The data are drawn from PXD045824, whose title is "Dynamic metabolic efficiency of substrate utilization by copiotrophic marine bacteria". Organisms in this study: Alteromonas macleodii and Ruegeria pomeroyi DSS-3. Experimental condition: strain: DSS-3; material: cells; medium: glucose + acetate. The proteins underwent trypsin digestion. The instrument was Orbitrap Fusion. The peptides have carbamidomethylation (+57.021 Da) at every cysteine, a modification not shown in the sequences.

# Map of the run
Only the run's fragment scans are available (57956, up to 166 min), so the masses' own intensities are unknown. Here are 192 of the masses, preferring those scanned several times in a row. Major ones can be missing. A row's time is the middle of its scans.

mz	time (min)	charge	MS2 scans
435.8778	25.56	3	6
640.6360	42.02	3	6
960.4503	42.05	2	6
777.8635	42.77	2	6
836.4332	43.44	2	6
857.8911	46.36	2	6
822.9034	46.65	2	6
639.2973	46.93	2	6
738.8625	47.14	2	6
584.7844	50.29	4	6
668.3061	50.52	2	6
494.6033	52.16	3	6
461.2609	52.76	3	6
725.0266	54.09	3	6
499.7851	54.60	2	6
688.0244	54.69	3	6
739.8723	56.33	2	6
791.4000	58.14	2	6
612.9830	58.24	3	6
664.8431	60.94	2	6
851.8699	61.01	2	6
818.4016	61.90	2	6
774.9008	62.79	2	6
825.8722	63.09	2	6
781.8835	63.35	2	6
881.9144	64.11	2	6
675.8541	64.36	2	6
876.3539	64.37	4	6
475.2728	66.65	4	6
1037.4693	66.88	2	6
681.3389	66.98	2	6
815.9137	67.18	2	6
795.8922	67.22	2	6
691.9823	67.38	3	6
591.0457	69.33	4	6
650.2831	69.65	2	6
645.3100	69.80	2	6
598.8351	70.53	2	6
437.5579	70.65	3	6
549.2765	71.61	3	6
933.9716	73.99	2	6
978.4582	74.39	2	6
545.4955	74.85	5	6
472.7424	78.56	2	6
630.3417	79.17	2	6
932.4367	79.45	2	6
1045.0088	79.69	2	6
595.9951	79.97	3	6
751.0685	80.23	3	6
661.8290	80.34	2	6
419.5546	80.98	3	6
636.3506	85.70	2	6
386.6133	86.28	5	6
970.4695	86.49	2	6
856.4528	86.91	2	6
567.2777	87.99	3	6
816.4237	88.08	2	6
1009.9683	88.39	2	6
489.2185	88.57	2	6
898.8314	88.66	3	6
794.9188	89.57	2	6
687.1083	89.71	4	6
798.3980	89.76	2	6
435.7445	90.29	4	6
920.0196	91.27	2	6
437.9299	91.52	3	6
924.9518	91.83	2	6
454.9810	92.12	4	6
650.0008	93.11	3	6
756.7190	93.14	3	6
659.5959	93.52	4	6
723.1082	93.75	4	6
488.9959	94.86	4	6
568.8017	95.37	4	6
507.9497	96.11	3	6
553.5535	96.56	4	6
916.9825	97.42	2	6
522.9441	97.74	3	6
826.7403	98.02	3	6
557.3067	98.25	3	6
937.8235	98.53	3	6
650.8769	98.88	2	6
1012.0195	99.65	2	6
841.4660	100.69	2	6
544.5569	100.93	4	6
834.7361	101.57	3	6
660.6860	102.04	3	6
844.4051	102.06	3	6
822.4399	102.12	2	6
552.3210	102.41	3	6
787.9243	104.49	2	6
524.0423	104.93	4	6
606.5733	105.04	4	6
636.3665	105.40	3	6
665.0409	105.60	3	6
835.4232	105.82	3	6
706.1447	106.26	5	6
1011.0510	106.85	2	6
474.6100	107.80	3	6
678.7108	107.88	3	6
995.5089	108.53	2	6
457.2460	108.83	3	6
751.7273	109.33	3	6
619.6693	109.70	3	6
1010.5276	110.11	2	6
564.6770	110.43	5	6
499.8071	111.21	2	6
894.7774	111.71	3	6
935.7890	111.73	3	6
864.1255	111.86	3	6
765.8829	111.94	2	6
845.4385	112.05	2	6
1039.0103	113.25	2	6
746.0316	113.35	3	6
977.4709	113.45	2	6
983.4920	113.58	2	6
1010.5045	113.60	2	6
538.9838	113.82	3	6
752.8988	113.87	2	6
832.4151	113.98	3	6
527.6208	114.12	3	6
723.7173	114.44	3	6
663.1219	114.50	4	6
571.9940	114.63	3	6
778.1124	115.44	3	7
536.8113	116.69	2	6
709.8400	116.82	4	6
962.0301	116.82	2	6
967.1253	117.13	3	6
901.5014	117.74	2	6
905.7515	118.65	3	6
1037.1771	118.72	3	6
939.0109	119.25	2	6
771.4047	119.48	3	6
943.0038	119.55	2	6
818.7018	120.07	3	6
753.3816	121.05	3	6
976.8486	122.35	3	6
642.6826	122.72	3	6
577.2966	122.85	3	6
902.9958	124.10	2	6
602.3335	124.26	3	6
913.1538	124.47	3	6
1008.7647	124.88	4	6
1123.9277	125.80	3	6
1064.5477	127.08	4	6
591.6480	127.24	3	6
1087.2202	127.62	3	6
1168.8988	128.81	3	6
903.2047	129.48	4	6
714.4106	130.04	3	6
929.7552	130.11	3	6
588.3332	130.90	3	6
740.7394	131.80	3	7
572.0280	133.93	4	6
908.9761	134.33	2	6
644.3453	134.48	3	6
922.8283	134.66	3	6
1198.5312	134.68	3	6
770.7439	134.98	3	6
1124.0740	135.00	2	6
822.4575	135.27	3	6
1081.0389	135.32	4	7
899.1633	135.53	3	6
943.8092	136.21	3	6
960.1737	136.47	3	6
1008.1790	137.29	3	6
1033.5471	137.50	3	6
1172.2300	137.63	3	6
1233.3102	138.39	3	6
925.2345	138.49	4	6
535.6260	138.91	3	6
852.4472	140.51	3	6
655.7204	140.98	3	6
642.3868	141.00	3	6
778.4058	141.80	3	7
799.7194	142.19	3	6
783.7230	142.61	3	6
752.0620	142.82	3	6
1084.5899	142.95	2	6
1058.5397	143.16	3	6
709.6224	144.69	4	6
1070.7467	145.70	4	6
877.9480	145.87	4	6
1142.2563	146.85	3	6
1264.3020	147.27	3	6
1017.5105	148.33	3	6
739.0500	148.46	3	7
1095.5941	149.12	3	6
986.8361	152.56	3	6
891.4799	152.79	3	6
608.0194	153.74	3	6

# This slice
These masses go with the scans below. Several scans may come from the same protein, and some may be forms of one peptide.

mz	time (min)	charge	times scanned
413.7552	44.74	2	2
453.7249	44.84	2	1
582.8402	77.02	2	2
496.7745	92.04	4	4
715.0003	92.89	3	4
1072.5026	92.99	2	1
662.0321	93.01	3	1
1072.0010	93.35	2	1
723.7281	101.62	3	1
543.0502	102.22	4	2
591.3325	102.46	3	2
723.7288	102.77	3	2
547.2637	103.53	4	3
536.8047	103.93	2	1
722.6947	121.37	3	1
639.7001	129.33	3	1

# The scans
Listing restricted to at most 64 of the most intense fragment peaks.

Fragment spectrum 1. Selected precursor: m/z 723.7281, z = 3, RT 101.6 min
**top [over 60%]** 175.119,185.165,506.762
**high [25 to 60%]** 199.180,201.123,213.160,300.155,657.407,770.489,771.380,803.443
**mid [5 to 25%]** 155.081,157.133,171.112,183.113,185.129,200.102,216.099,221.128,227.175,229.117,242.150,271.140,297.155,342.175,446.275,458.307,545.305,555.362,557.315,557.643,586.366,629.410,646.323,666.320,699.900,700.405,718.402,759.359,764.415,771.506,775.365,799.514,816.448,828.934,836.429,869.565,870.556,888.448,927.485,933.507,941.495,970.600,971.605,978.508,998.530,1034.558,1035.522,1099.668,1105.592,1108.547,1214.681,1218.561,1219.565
Leading candidate: VLADLEGANADQTAGINIVRK as its M+1 isotope 90%
From: Chaperonin GroEL (groEL, Q5LV15)
Peaks accounted for: {"185.165": "a2", "213.160": "b2", "870.556": "y8", "799.514": "y7", "764.415": "y15++", "1099.668": "y10", "828.934": "y16++", "971.605": "y9", "978.508": "y19++", "1214.681": "y11", "629.410": "y5"}
Probably co-isolated: AAAGAATTLEQLMAK (2+), giving b4 271.140, b5 342.175, y8 933.507, y9 1034.558, y10 1105.592

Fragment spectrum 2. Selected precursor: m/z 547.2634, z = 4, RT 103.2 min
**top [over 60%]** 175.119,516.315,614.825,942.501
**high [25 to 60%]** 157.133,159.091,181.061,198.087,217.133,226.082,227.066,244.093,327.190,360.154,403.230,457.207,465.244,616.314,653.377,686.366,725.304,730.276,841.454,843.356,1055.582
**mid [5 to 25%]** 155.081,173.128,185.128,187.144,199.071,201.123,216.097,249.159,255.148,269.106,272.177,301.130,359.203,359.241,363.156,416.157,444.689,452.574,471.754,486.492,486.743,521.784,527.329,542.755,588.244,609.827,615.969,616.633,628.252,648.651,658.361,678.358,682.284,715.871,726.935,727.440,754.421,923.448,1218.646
Leading candidate: QDPPFDMHYITSTHLLDR 99%
From: Glutathione synthetase (gshB, Q5LWE1)
Peaks accounted for: {"175.119": "y1", "942.501": "y8", "516.315": "y4", "403.230": "y3", "457.207": "DPPF internal", "327.190": "y5++", "226.082": "b2-H2O", "725.304": "PPFDMH internal", "841.454": "y7", "1055.582": "y9", "360.154": "PFD internal", "653.377": "y5", "244.093": "b2", "227.066": "b2-NH3", "1218.646": "y10", "615.969": "y15+++", "471.754": "y8++", "486.743": "y16++++ iso1", "269.106": "MH internal", "628.252": "PFDMH internal", "609.827": "y10++", "216.097": "a2", "486.492": "y16++++", "754.421": "y6", "452.574": "y11+++", "301.130": "HY internal", "682.284": "b6-H2O", "923.448": "y15++", "678.358": "y11++"}

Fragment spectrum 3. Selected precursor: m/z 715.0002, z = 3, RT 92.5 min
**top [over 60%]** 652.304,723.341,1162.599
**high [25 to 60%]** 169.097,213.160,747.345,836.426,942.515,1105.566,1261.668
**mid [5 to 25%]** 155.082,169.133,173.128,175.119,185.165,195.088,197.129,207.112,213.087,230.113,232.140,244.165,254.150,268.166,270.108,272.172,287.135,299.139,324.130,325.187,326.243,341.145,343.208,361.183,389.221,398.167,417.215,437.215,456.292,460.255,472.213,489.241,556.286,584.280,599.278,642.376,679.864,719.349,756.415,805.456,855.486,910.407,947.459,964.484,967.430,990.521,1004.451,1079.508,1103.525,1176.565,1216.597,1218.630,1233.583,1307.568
Leading candidate: GHELFYYGPDQLAYQEGR 99%
From: Glutathione synthetase (gshB, Q5LWE1)
Peaks accounted for: {"723.341": "y6", "652.304": "y5", "836.426": "y7", "747.345": "b6", "324.130": "b3", "341.145": "PDQ internal", "232.140": "y2", "489.241": "y4", "270.108": "GPD internal", "967.430": "b8", "910.407": "b7", "584.280": "b5", "175.119": "y1", "195.088": "b2", "437.215": "b4", "361.183": "y3", "964.484": "y8", "947.459": "y8-NH3", "398.167": "GPDQ internal", "1079.508": "y9", "1176.565": "y10", "719.349": "a6", "1307.568": "b11", "1233.583": "y11", "556.286": "a5", "472.213": "y4-NH3"}

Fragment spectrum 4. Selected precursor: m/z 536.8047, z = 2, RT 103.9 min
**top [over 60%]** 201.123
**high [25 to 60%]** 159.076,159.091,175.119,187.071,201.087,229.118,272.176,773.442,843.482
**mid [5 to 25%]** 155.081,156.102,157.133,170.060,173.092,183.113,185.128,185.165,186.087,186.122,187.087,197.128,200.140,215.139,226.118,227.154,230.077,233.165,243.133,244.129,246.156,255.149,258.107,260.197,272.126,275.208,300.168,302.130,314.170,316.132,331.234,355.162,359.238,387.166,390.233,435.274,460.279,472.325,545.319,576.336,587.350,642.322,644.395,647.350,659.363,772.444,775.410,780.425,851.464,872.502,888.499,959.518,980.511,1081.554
Leading candidate: IWEAIEAKL 99%
From: Glutathione synthetase (gshB, Q5LWE1)
Peaks accounted for: {"272.176": "a2", "159.091": "immonium W", "773.442": "y7", "260.197": "y2", "300.168": "b2", "331.234": "y3", "644.395": "y6", "460.279": "y4", "959.518": "y8"}
Probably co-isolated: DAAEAATEAGFSVDKK (3+), giving b2 187.071, b3 258.107, y2 275.208, y3 390.233, y5 576.336, y7 780.425, y8 851.464, y9 980.511, y10 1081.554

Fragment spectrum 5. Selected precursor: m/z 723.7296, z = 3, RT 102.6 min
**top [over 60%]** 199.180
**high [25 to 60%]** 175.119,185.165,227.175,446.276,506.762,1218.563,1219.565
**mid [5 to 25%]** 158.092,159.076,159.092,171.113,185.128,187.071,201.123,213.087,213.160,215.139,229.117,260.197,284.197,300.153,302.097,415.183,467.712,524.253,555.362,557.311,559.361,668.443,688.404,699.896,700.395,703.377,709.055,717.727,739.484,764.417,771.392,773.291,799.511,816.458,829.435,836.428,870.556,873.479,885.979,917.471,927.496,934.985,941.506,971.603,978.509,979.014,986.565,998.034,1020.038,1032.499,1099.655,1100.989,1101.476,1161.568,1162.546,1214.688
Leading candidate: IGLTDRDREICTAIGPLLR 99%
From: Glutathione synthetase (gshB, Q5LWE1)
Peaks accounted for: {"175.119": "y1", "284.197": "b3", "771.392": "b7", "700.395": "y12++ iso1", "555.362": "y5", "699.896": "y12++", "171.113": "b2", "941.506": "b17++", "1020.038": "y18-NH3++", "927.496": "b8", "836.428": "b15++", "717.727": "prec-H2O+++", "934.985": "y16-NH3++", "668.443": "y6", "158.092": "y1-NH3", "998.034": "b18++", "739.484": "y7"}
Probably co-isolated: LLGEDGGDEIWLK (2+), giving b2 227.175, y2 260.197, y3 446.276, y4 559.361, y5 688.404, y8 917.471, y9 1032.499, y11 1218.563

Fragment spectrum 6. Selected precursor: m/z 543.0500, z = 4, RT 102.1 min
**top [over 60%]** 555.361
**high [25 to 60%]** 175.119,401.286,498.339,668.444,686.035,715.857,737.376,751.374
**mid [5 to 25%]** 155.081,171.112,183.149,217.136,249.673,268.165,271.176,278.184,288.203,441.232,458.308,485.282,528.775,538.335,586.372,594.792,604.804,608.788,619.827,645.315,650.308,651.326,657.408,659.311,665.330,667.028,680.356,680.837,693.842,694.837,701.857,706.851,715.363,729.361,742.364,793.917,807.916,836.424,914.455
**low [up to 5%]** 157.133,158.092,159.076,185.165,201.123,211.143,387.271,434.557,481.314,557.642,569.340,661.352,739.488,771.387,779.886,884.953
Same neutral mass as scan 5, at another charge. The peaks in common include scan 5's b2, b15++, y1, y5, y6 and y7.
Leading candidate: IGLTDRDREICTAIGPLLR 99%
From: Glutathione synthetase (gshB, Q5LWE1)
Peaks accounted for: {"555.361": "y5", "686.035": "y18+++", "751.374": "b13++", "498.339": "y4", "668.444": "y6", "715.857": "b12++", "175.119": "y1", "401.286": "y3", "706.851": "b12-H2O++", "249.673": "y4++", "288.203": "y2", "665.330": "b11++", "155.081": "GP internal", "268.165": "IGP internal", "538.335": "y5-NH3", "667.028": "y17+++", "171.112": "b2", "836.424": "b15++", "278.184": "y5++", "271.176": "y2-NH3", "742.364": "b13-H2O++", "183.149": "PL-CO internal", "807.916": "b14++", "528.775": "b9++", "211.143": "PL internal", "739.488": "y7", "158.092": "y1-NH3", "481.314": "y4-NH3", "884.953": "b16++"}

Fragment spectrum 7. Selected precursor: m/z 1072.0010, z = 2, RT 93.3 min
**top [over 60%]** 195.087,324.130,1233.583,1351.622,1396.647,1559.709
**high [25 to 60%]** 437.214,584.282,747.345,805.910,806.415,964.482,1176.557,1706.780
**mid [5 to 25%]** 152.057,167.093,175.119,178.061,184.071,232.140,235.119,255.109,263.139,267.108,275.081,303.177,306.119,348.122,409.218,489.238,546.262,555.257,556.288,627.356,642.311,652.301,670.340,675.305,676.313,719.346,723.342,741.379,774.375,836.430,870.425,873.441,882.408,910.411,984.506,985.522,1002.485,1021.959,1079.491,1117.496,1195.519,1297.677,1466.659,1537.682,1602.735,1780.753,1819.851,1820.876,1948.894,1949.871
Same neutral mass as scan 3, in a different charge state. Recurring here: that scan's y2, y4, y5, y6, y7, y8, y10 and y11.
Leading candidate: GHELFYYGPDQLAYQEGR 99%
From: Glutathione synthetase (gshB, Q5LWE1)
Peaks accounted for: {"324.130": "b3", "1233.583": "y11", "1396.647": "y12", "195.087": "b2", "1559.709": "y13", "437.214": "b4", "1706.780": "y14", "584.282": "b5", "747.345": "b6", "964.482": "y8", "1176.557": "y10", "1819.851": "y15", "306.119": "b3-H2O", "175.119": "y1", "910.411": "b7", "556.288": "a5", "723.342": "y6", "167.093": "a2", "652.301": "y5", "836.430": "y7", "232.140": "y2", "719.346": "a6", "1948.894": "y16", "267.108": "HE internal", "409.218": "a4", "882.408": "a7", "489.238": "y4"}

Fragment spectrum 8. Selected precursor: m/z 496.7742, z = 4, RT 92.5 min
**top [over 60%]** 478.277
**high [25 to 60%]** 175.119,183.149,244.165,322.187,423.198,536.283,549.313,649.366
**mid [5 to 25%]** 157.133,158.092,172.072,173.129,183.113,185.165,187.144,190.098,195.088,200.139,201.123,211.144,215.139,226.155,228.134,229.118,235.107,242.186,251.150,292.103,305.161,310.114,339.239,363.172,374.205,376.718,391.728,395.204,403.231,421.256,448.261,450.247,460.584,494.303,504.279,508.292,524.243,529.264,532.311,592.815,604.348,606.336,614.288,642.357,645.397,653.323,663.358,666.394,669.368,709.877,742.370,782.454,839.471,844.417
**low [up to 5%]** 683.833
Leading candidate: HGDIILKPLYGNGGAGVFR 99%
From: Glutathione synthetase (gshB, Q5LWE1)
Peaks accounted for: {"478.277": "y4", "536.283": "b5", "322.187": "y2", "423.198": "b4", "175.119": "y1", "549.313": "y5", "649.366": "b6", "183.149": "PL-CO internal", "310.114": "b3", "211.144": "PL internal", "606.336": "y6", "305.161": "y2-NH3", "421.256": "y3", "226.155": "KP internal", "195.088": "b2", "663.358": "y7", "395.204": "a4", "201.123": "DI-CO internal", "494.303": "b9++", "604.348": "b11++", "158.092": "y1-NH3", "242.186": "LK internal", "229.118": "DI internal", "292.103": "b3-H2O", "339.239": "LKP internal", "403.231": "b11+++", "228.134": "AGV internal", "374.205": "PLY internal", "172.072": "GN internal", "709.877": "b14-NH3++"}

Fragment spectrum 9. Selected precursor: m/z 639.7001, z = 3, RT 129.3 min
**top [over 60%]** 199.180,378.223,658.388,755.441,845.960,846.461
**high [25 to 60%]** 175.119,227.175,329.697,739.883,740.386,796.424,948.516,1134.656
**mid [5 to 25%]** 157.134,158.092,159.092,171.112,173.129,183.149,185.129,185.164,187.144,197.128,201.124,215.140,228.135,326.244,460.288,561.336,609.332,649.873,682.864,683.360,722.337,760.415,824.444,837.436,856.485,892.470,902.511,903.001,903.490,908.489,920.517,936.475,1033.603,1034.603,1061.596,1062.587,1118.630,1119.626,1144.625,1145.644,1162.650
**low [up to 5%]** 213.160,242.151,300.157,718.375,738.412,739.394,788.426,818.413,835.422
Leading candidate: LLVLNFPELTPPTTIAR, carrying a sodium ion in place of a proton (+21.982 Da) at an undetermined site 90%
From: Glutathione synthetase (gshB, Q5LWE1)
Peaks accounted for: {"378.223": "y7++", "846.461": "y15++ iso1", "755.441": "y7", "658.388": "y6", "199.180": "a2", "845.960": "y15++", "227.175": "b2", "948.516": "b8", "796.424": "y14++", "175.119": "y1", "1134.656": "a10", "329.697": "y6++", "740.386": "y13++ iso1", "739.883": "y13++", "1162.650": "b10", "561.336": "y5", "157.134": "IA-CO internal", "185.164": "LV-CO internal", "902.511": "y16++", "1061.596": "b9", "460.288": "y4", "187.144": "LT-CO internal", "185.129": "IA internal", "215.140": "LT internal", "856.485": "y8", "1034.603": "a9 iso1", "1144.625": "b10-H2O", "683.360": "y12++ iso1", "1033.603": "a9", "920.517": "a8", "326.244": "b3", "609.332": "y11++", "228.135": "LN internal", "158.092": "y1-NH3", "682.864": "y12++", "197.128": "LT-H2O internal", "738.412": "y7-NH3", "300.157": "PTT internal", "213.160": "LV internal"}

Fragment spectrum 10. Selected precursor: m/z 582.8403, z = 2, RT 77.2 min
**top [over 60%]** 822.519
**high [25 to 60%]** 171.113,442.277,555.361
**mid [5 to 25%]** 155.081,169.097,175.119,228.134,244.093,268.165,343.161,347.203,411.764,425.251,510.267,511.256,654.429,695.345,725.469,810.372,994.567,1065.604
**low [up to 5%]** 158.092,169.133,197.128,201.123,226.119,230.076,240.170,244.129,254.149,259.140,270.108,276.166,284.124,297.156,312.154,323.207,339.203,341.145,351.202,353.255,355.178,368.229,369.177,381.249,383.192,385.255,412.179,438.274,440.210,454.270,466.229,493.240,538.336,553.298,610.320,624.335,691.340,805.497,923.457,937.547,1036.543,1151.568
Leading candidate: VAGDPAVLGPLR 99%
From: Glutathione synthetase (gshB, Q5LWE1)
Peaks accounted for: {"822.519": "y8", "171.113": "b2", "555.361": "y5", "442.277": "y4", "994.567": "y10", "654.429": "y6", "169.097": "PA internal", "268.165": "PAV internal", "343.161": "b4", "725.469": "y7", "411.764": "y8++", "244.093": "AGD internal", "175.119": "y1", "1065.604": "y11", "228.134": "b3", "155.081": "GP internal", "511.256": "b6", "425.251": "y4-NH3", "385.255": "y3", "381.249": "PAVL internal", "937.547": "y9", "368.229": "y3-NH3", "341.145": "AGDP internal", "440.210": "b5", "284.124": "DPA internal", "538.336": "y5-NH3", "805.497": "y8-NH3", "158.092": "y1-NH3", "610.320": "b7", "493.240": "b6-H2O", "438.274": "PAVLG internal", "383.192": "DPAV internal", "270.108": "GDP internal"}

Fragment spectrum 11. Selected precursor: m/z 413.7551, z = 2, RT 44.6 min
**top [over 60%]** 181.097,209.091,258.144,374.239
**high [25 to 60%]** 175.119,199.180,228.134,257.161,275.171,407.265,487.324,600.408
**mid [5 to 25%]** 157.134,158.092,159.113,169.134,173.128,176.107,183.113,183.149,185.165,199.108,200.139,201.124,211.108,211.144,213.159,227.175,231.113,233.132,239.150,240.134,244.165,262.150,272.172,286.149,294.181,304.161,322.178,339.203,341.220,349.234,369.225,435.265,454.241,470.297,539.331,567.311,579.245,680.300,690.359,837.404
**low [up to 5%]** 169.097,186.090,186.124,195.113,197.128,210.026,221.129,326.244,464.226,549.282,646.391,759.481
Leading candidate: EPLIVQK 99%
From: Glutathione synthetase (gshB, Q5LWE1)
Peaks accounted for: {"374.239": "y3", "258.144": "y2-NH3", "209.091": "b2-H2O", "275.171": "y2", "487.324": "y4", "257.161": "y2-H2O", "600.408": "y5", "435.265": "b4-H2O", "244.165": "y4++", "349.234": "y6++", "322.178": "b3-H2O", "341.220": "IVQ internal", "470.297": "y4-NH3", "199.108": "a2", "326.244": "LIV internal"}

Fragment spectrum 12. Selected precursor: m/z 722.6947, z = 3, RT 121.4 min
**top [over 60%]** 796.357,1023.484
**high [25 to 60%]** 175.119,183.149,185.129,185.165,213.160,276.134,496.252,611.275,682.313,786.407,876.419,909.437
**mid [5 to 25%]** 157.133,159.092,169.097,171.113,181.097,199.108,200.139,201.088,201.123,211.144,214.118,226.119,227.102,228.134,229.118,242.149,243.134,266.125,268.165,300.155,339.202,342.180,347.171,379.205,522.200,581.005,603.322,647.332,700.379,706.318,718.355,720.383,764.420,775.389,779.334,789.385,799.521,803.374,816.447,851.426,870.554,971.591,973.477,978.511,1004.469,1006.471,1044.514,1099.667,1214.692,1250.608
Leading candidate: IAFQMDPIGAVNINADSSFR 99%
From: Glutathione synthetase (gshB, Q5LWE1)
Peaks accounted for: {"796.357": "y7", "1023.484": "y9", "496.252": "y4", "175.119": "y1", "682.313": "y6", "909.437": "y8", "185.129": "b2", "611.275": "y5", "157.133": "a2", "1044.514": "b10", "973.477": "b9", "1250.608": "y12", "228.134": "GAV internal", "706.318": "b6", "779.334": "y7-NH3", "522.200": "FQMD internal", "803.374": "b7", "268.165": "PIG internal", "242.149": "IGA internal", "347.171": "AFQ internal", "339.202": "PIGA internal"}

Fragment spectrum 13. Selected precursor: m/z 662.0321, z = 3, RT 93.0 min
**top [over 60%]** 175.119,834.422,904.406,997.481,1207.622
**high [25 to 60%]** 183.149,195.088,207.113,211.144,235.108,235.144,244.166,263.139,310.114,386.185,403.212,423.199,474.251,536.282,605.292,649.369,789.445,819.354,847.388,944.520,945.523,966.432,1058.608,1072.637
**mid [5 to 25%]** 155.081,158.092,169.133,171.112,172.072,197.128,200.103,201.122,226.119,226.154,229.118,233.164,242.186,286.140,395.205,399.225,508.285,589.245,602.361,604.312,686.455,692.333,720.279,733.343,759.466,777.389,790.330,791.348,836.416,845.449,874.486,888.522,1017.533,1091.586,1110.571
Same neutral mass as scan 8, at another charge. The peaks in common include that scan's b2, b3, b4, b5, b6 and y1.
Leading candidate: HGDIILKPLYGNGGAGVFR 99%
From: Glutathione synthetase (gshB, Q5LWE1)
Peaks accounted for: {"175.119": "y1", "997.481": "y10", "1207.622": "y12", "834.422": "y9", "536.282": "b5", "423.199": "b4", "310.114": "b3", "649.369": "b6", "195.088": "b2", "286.140": "GDI internal", "1110.571": "y11", "604.312": "y12++", "395.205": "a4", "399.225": "GDII internal", "508.285": "a5", "158.092": "y1-NH3"}

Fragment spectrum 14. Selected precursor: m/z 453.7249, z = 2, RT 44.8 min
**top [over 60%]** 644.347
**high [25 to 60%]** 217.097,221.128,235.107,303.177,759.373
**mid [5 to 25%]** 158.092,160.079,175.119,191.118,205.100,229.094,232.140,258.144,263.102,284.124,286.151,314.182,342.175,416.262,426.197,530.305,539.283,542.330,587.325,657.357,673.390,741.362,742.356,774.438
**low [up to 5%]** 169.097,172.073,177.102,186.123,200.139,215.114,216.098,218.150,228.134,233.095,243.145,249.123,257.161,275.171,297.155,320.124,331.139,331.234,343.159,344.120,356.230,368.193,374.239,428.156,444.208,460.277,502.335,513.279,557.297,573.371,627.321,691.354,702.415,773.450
Leading candidate: FDGGNIAGR 99%
From: Glutathione synthetase (gshB, Q5LWE1)
Peaks accounted for: {"644.347": "y7", "759.373": "y8", "303.177": "y3", "235.107": "a2", "263.102": "b2", "416.262": "y4", "175.119": "y1", "232.140": "y2", "587.325": "y6", "229.094": "GGN internal", "530.305": "y5", "741.362": "y8-H2O", "158.092": "y1-NH3", "286.151": "y3-NH3", "342.175": "GGNI internal", "344.120": "DGGN internal", "215.114": "y2-NH3", "513.279": "y5-NH3", "200.139": "NI-CO internal", "228.134": "NI internal", "627.321": "y7-NH3", "320.124": "b3", "172.073": "GN internal"}
Probably co-isolated: MTNVELAK (2+), giving y2 218.150, b2 233.095, y3 331.234, y4 460.277, y6 673.390, y7 774.438

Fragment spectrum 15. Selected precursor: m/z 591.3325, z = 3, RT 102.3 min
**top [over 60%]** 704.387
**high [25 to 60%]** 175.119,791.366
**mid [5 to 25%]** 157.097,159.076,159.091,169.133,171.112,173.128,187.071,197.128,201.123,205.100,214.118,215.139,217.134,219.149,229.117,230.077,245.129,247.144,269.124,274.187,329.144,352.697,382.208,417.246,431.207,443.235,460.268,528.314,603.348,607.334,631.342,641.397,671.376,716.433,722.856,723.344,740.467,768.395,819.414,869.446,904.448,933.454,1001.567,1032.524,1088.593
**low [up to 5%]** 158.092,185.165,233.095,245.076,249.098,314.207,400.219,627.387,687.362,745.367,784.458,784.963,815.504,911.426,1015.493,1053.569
Leading candidate: LKGQTLVVNDPFWVR 99%
From: Glutathione synthetase (gshB, Q5LWE1)
Peaks accounted for: {"704.387": "y5", "175.119": "y1", "460.268": "y3", "607.334": "y4", "740.467": "b7", "641.397": "b6", "933.454": "y7", "352.697": "y5++", "1032.524": "y8", "217.134": "PF-CO internal", "274.187": "y2", "819.414": "y6", "159.091": "immonium W", "528.314": "b5", "197.128": "TL-H2O internal", "245.129": "PF internal", "443.235": "y3-NH3", "329.144": "VND internal", "230.077": "ND internal", "431.207": "PFW internal", "215.139": "TL internal", "214.118": "VN internal", "400.219": "GQTL internal", "687.362": "y5-NH3", "1015.493": "y8-NH3", "158.092": "y1-NH3", "314.207": "TLV internal"}
Probably co-isolated: GTRPTYDLIDAASGEVIAEAGKK (4+), giving b2 159.076, y6 603.348, y7 716.433, b7 791.366, b8 904.448, y10 1001.567, y11 1088.593

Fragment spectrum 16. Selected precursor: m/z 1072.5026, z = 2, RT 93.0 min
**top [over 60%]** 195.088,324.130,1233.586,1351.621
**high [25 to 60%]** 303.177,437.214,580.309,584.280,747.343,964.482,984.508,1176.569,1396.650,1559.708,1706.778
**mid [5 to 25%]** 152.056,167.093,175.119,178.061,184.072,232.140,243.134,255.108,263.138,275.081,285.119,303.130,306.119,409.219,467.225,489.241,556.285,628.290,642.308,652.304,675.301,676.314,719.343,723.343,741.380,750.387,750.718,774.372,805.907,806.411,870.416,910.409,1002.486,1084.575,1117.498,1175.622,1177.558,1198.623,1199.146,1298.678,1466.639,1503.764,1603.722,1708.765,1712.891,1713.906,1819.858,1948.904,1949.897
Leading candidate: GHELFYYGPDQLAYQEGR as its M+1 isotope 99%
From: Glutathione synthetase (gshB, Q5LWE1)
Peaks accounted for: {"324.130": "b3", "1233.586": "y11", "195.088": "b2", "1396.650": "y12", "1559.708": "y13", "437.214": "b4", "1706.778": "y14", "747.343": "b6", "584.280": "b5", "1176.569": "y10", "964.482": "y8", "910.409": "b7", "306.119": "b3-H2O", "175.119": "y1", "232.140": "y2", "556.285": "a5", "1819.858": "y15", "409.219": "a4", "1949.897": "y16 iso1", "489.241": "y4", "652.304": "y5", "167.093": "a2", "723.343": "y6", "243.134": "EL internal", "1948.904": "y16"}

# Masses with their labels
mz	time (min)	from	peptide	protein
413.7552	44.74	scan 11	EPLIVQK	gshB
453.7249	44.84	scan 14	FDGGNIAGR	gshB
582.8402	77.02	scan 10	VAGDPAVLGPLR	gshB
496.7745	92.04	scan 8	HGDIILKPLYGNGGAGVFR	gshB
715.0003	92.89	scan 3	GHELFYYGPDQLAYQEGR	gshB
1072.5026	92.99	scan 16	GHELFYYGPDQLAYQEGR as its M+1 isotope	gshB
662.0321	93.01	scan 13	HGDIILKPLYGNGGAGVFR	gshB
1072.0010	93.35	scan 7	GHELFYYGPDQLAYQEGR	gshB
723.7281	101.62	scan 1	VLADLEGANADQTAGINIVRK as its M+1 isotope	groEL
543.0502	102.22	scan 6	IGLTDRDREICTAIGPLLR	gshB
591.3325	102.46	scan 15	LKGQTLVVNDPFWVR	gshB
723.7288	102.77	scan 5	IGLTDRDREICTAIGPLLR	gshB
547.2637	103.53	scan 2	QDPPFDMHYITSTHLLDR	gshB
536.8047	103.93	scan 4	IWEAIEAKL	gshB
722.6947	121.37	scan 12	IAFQMDPIGAVNINADSSFR	gshB
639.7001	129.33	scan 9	LLVLNFPELTPPTTIAR plus a sodium ion in place of a proton (+21.982 Da), site not determined	gshB

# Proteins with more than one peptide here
- Scans 2, 3, 4, 5, 6, 7, 8, 9, 10, 11, 12, 13, 14, 15 and 16: 11 peptides of Glutathione synthetase (gshB, Q5LWE1). These scans cover residues 3-22, 31-48, 61-72, 86-118, 124-140, 152-170, 191-197, 242-260 and 293-310 of its 310 residues.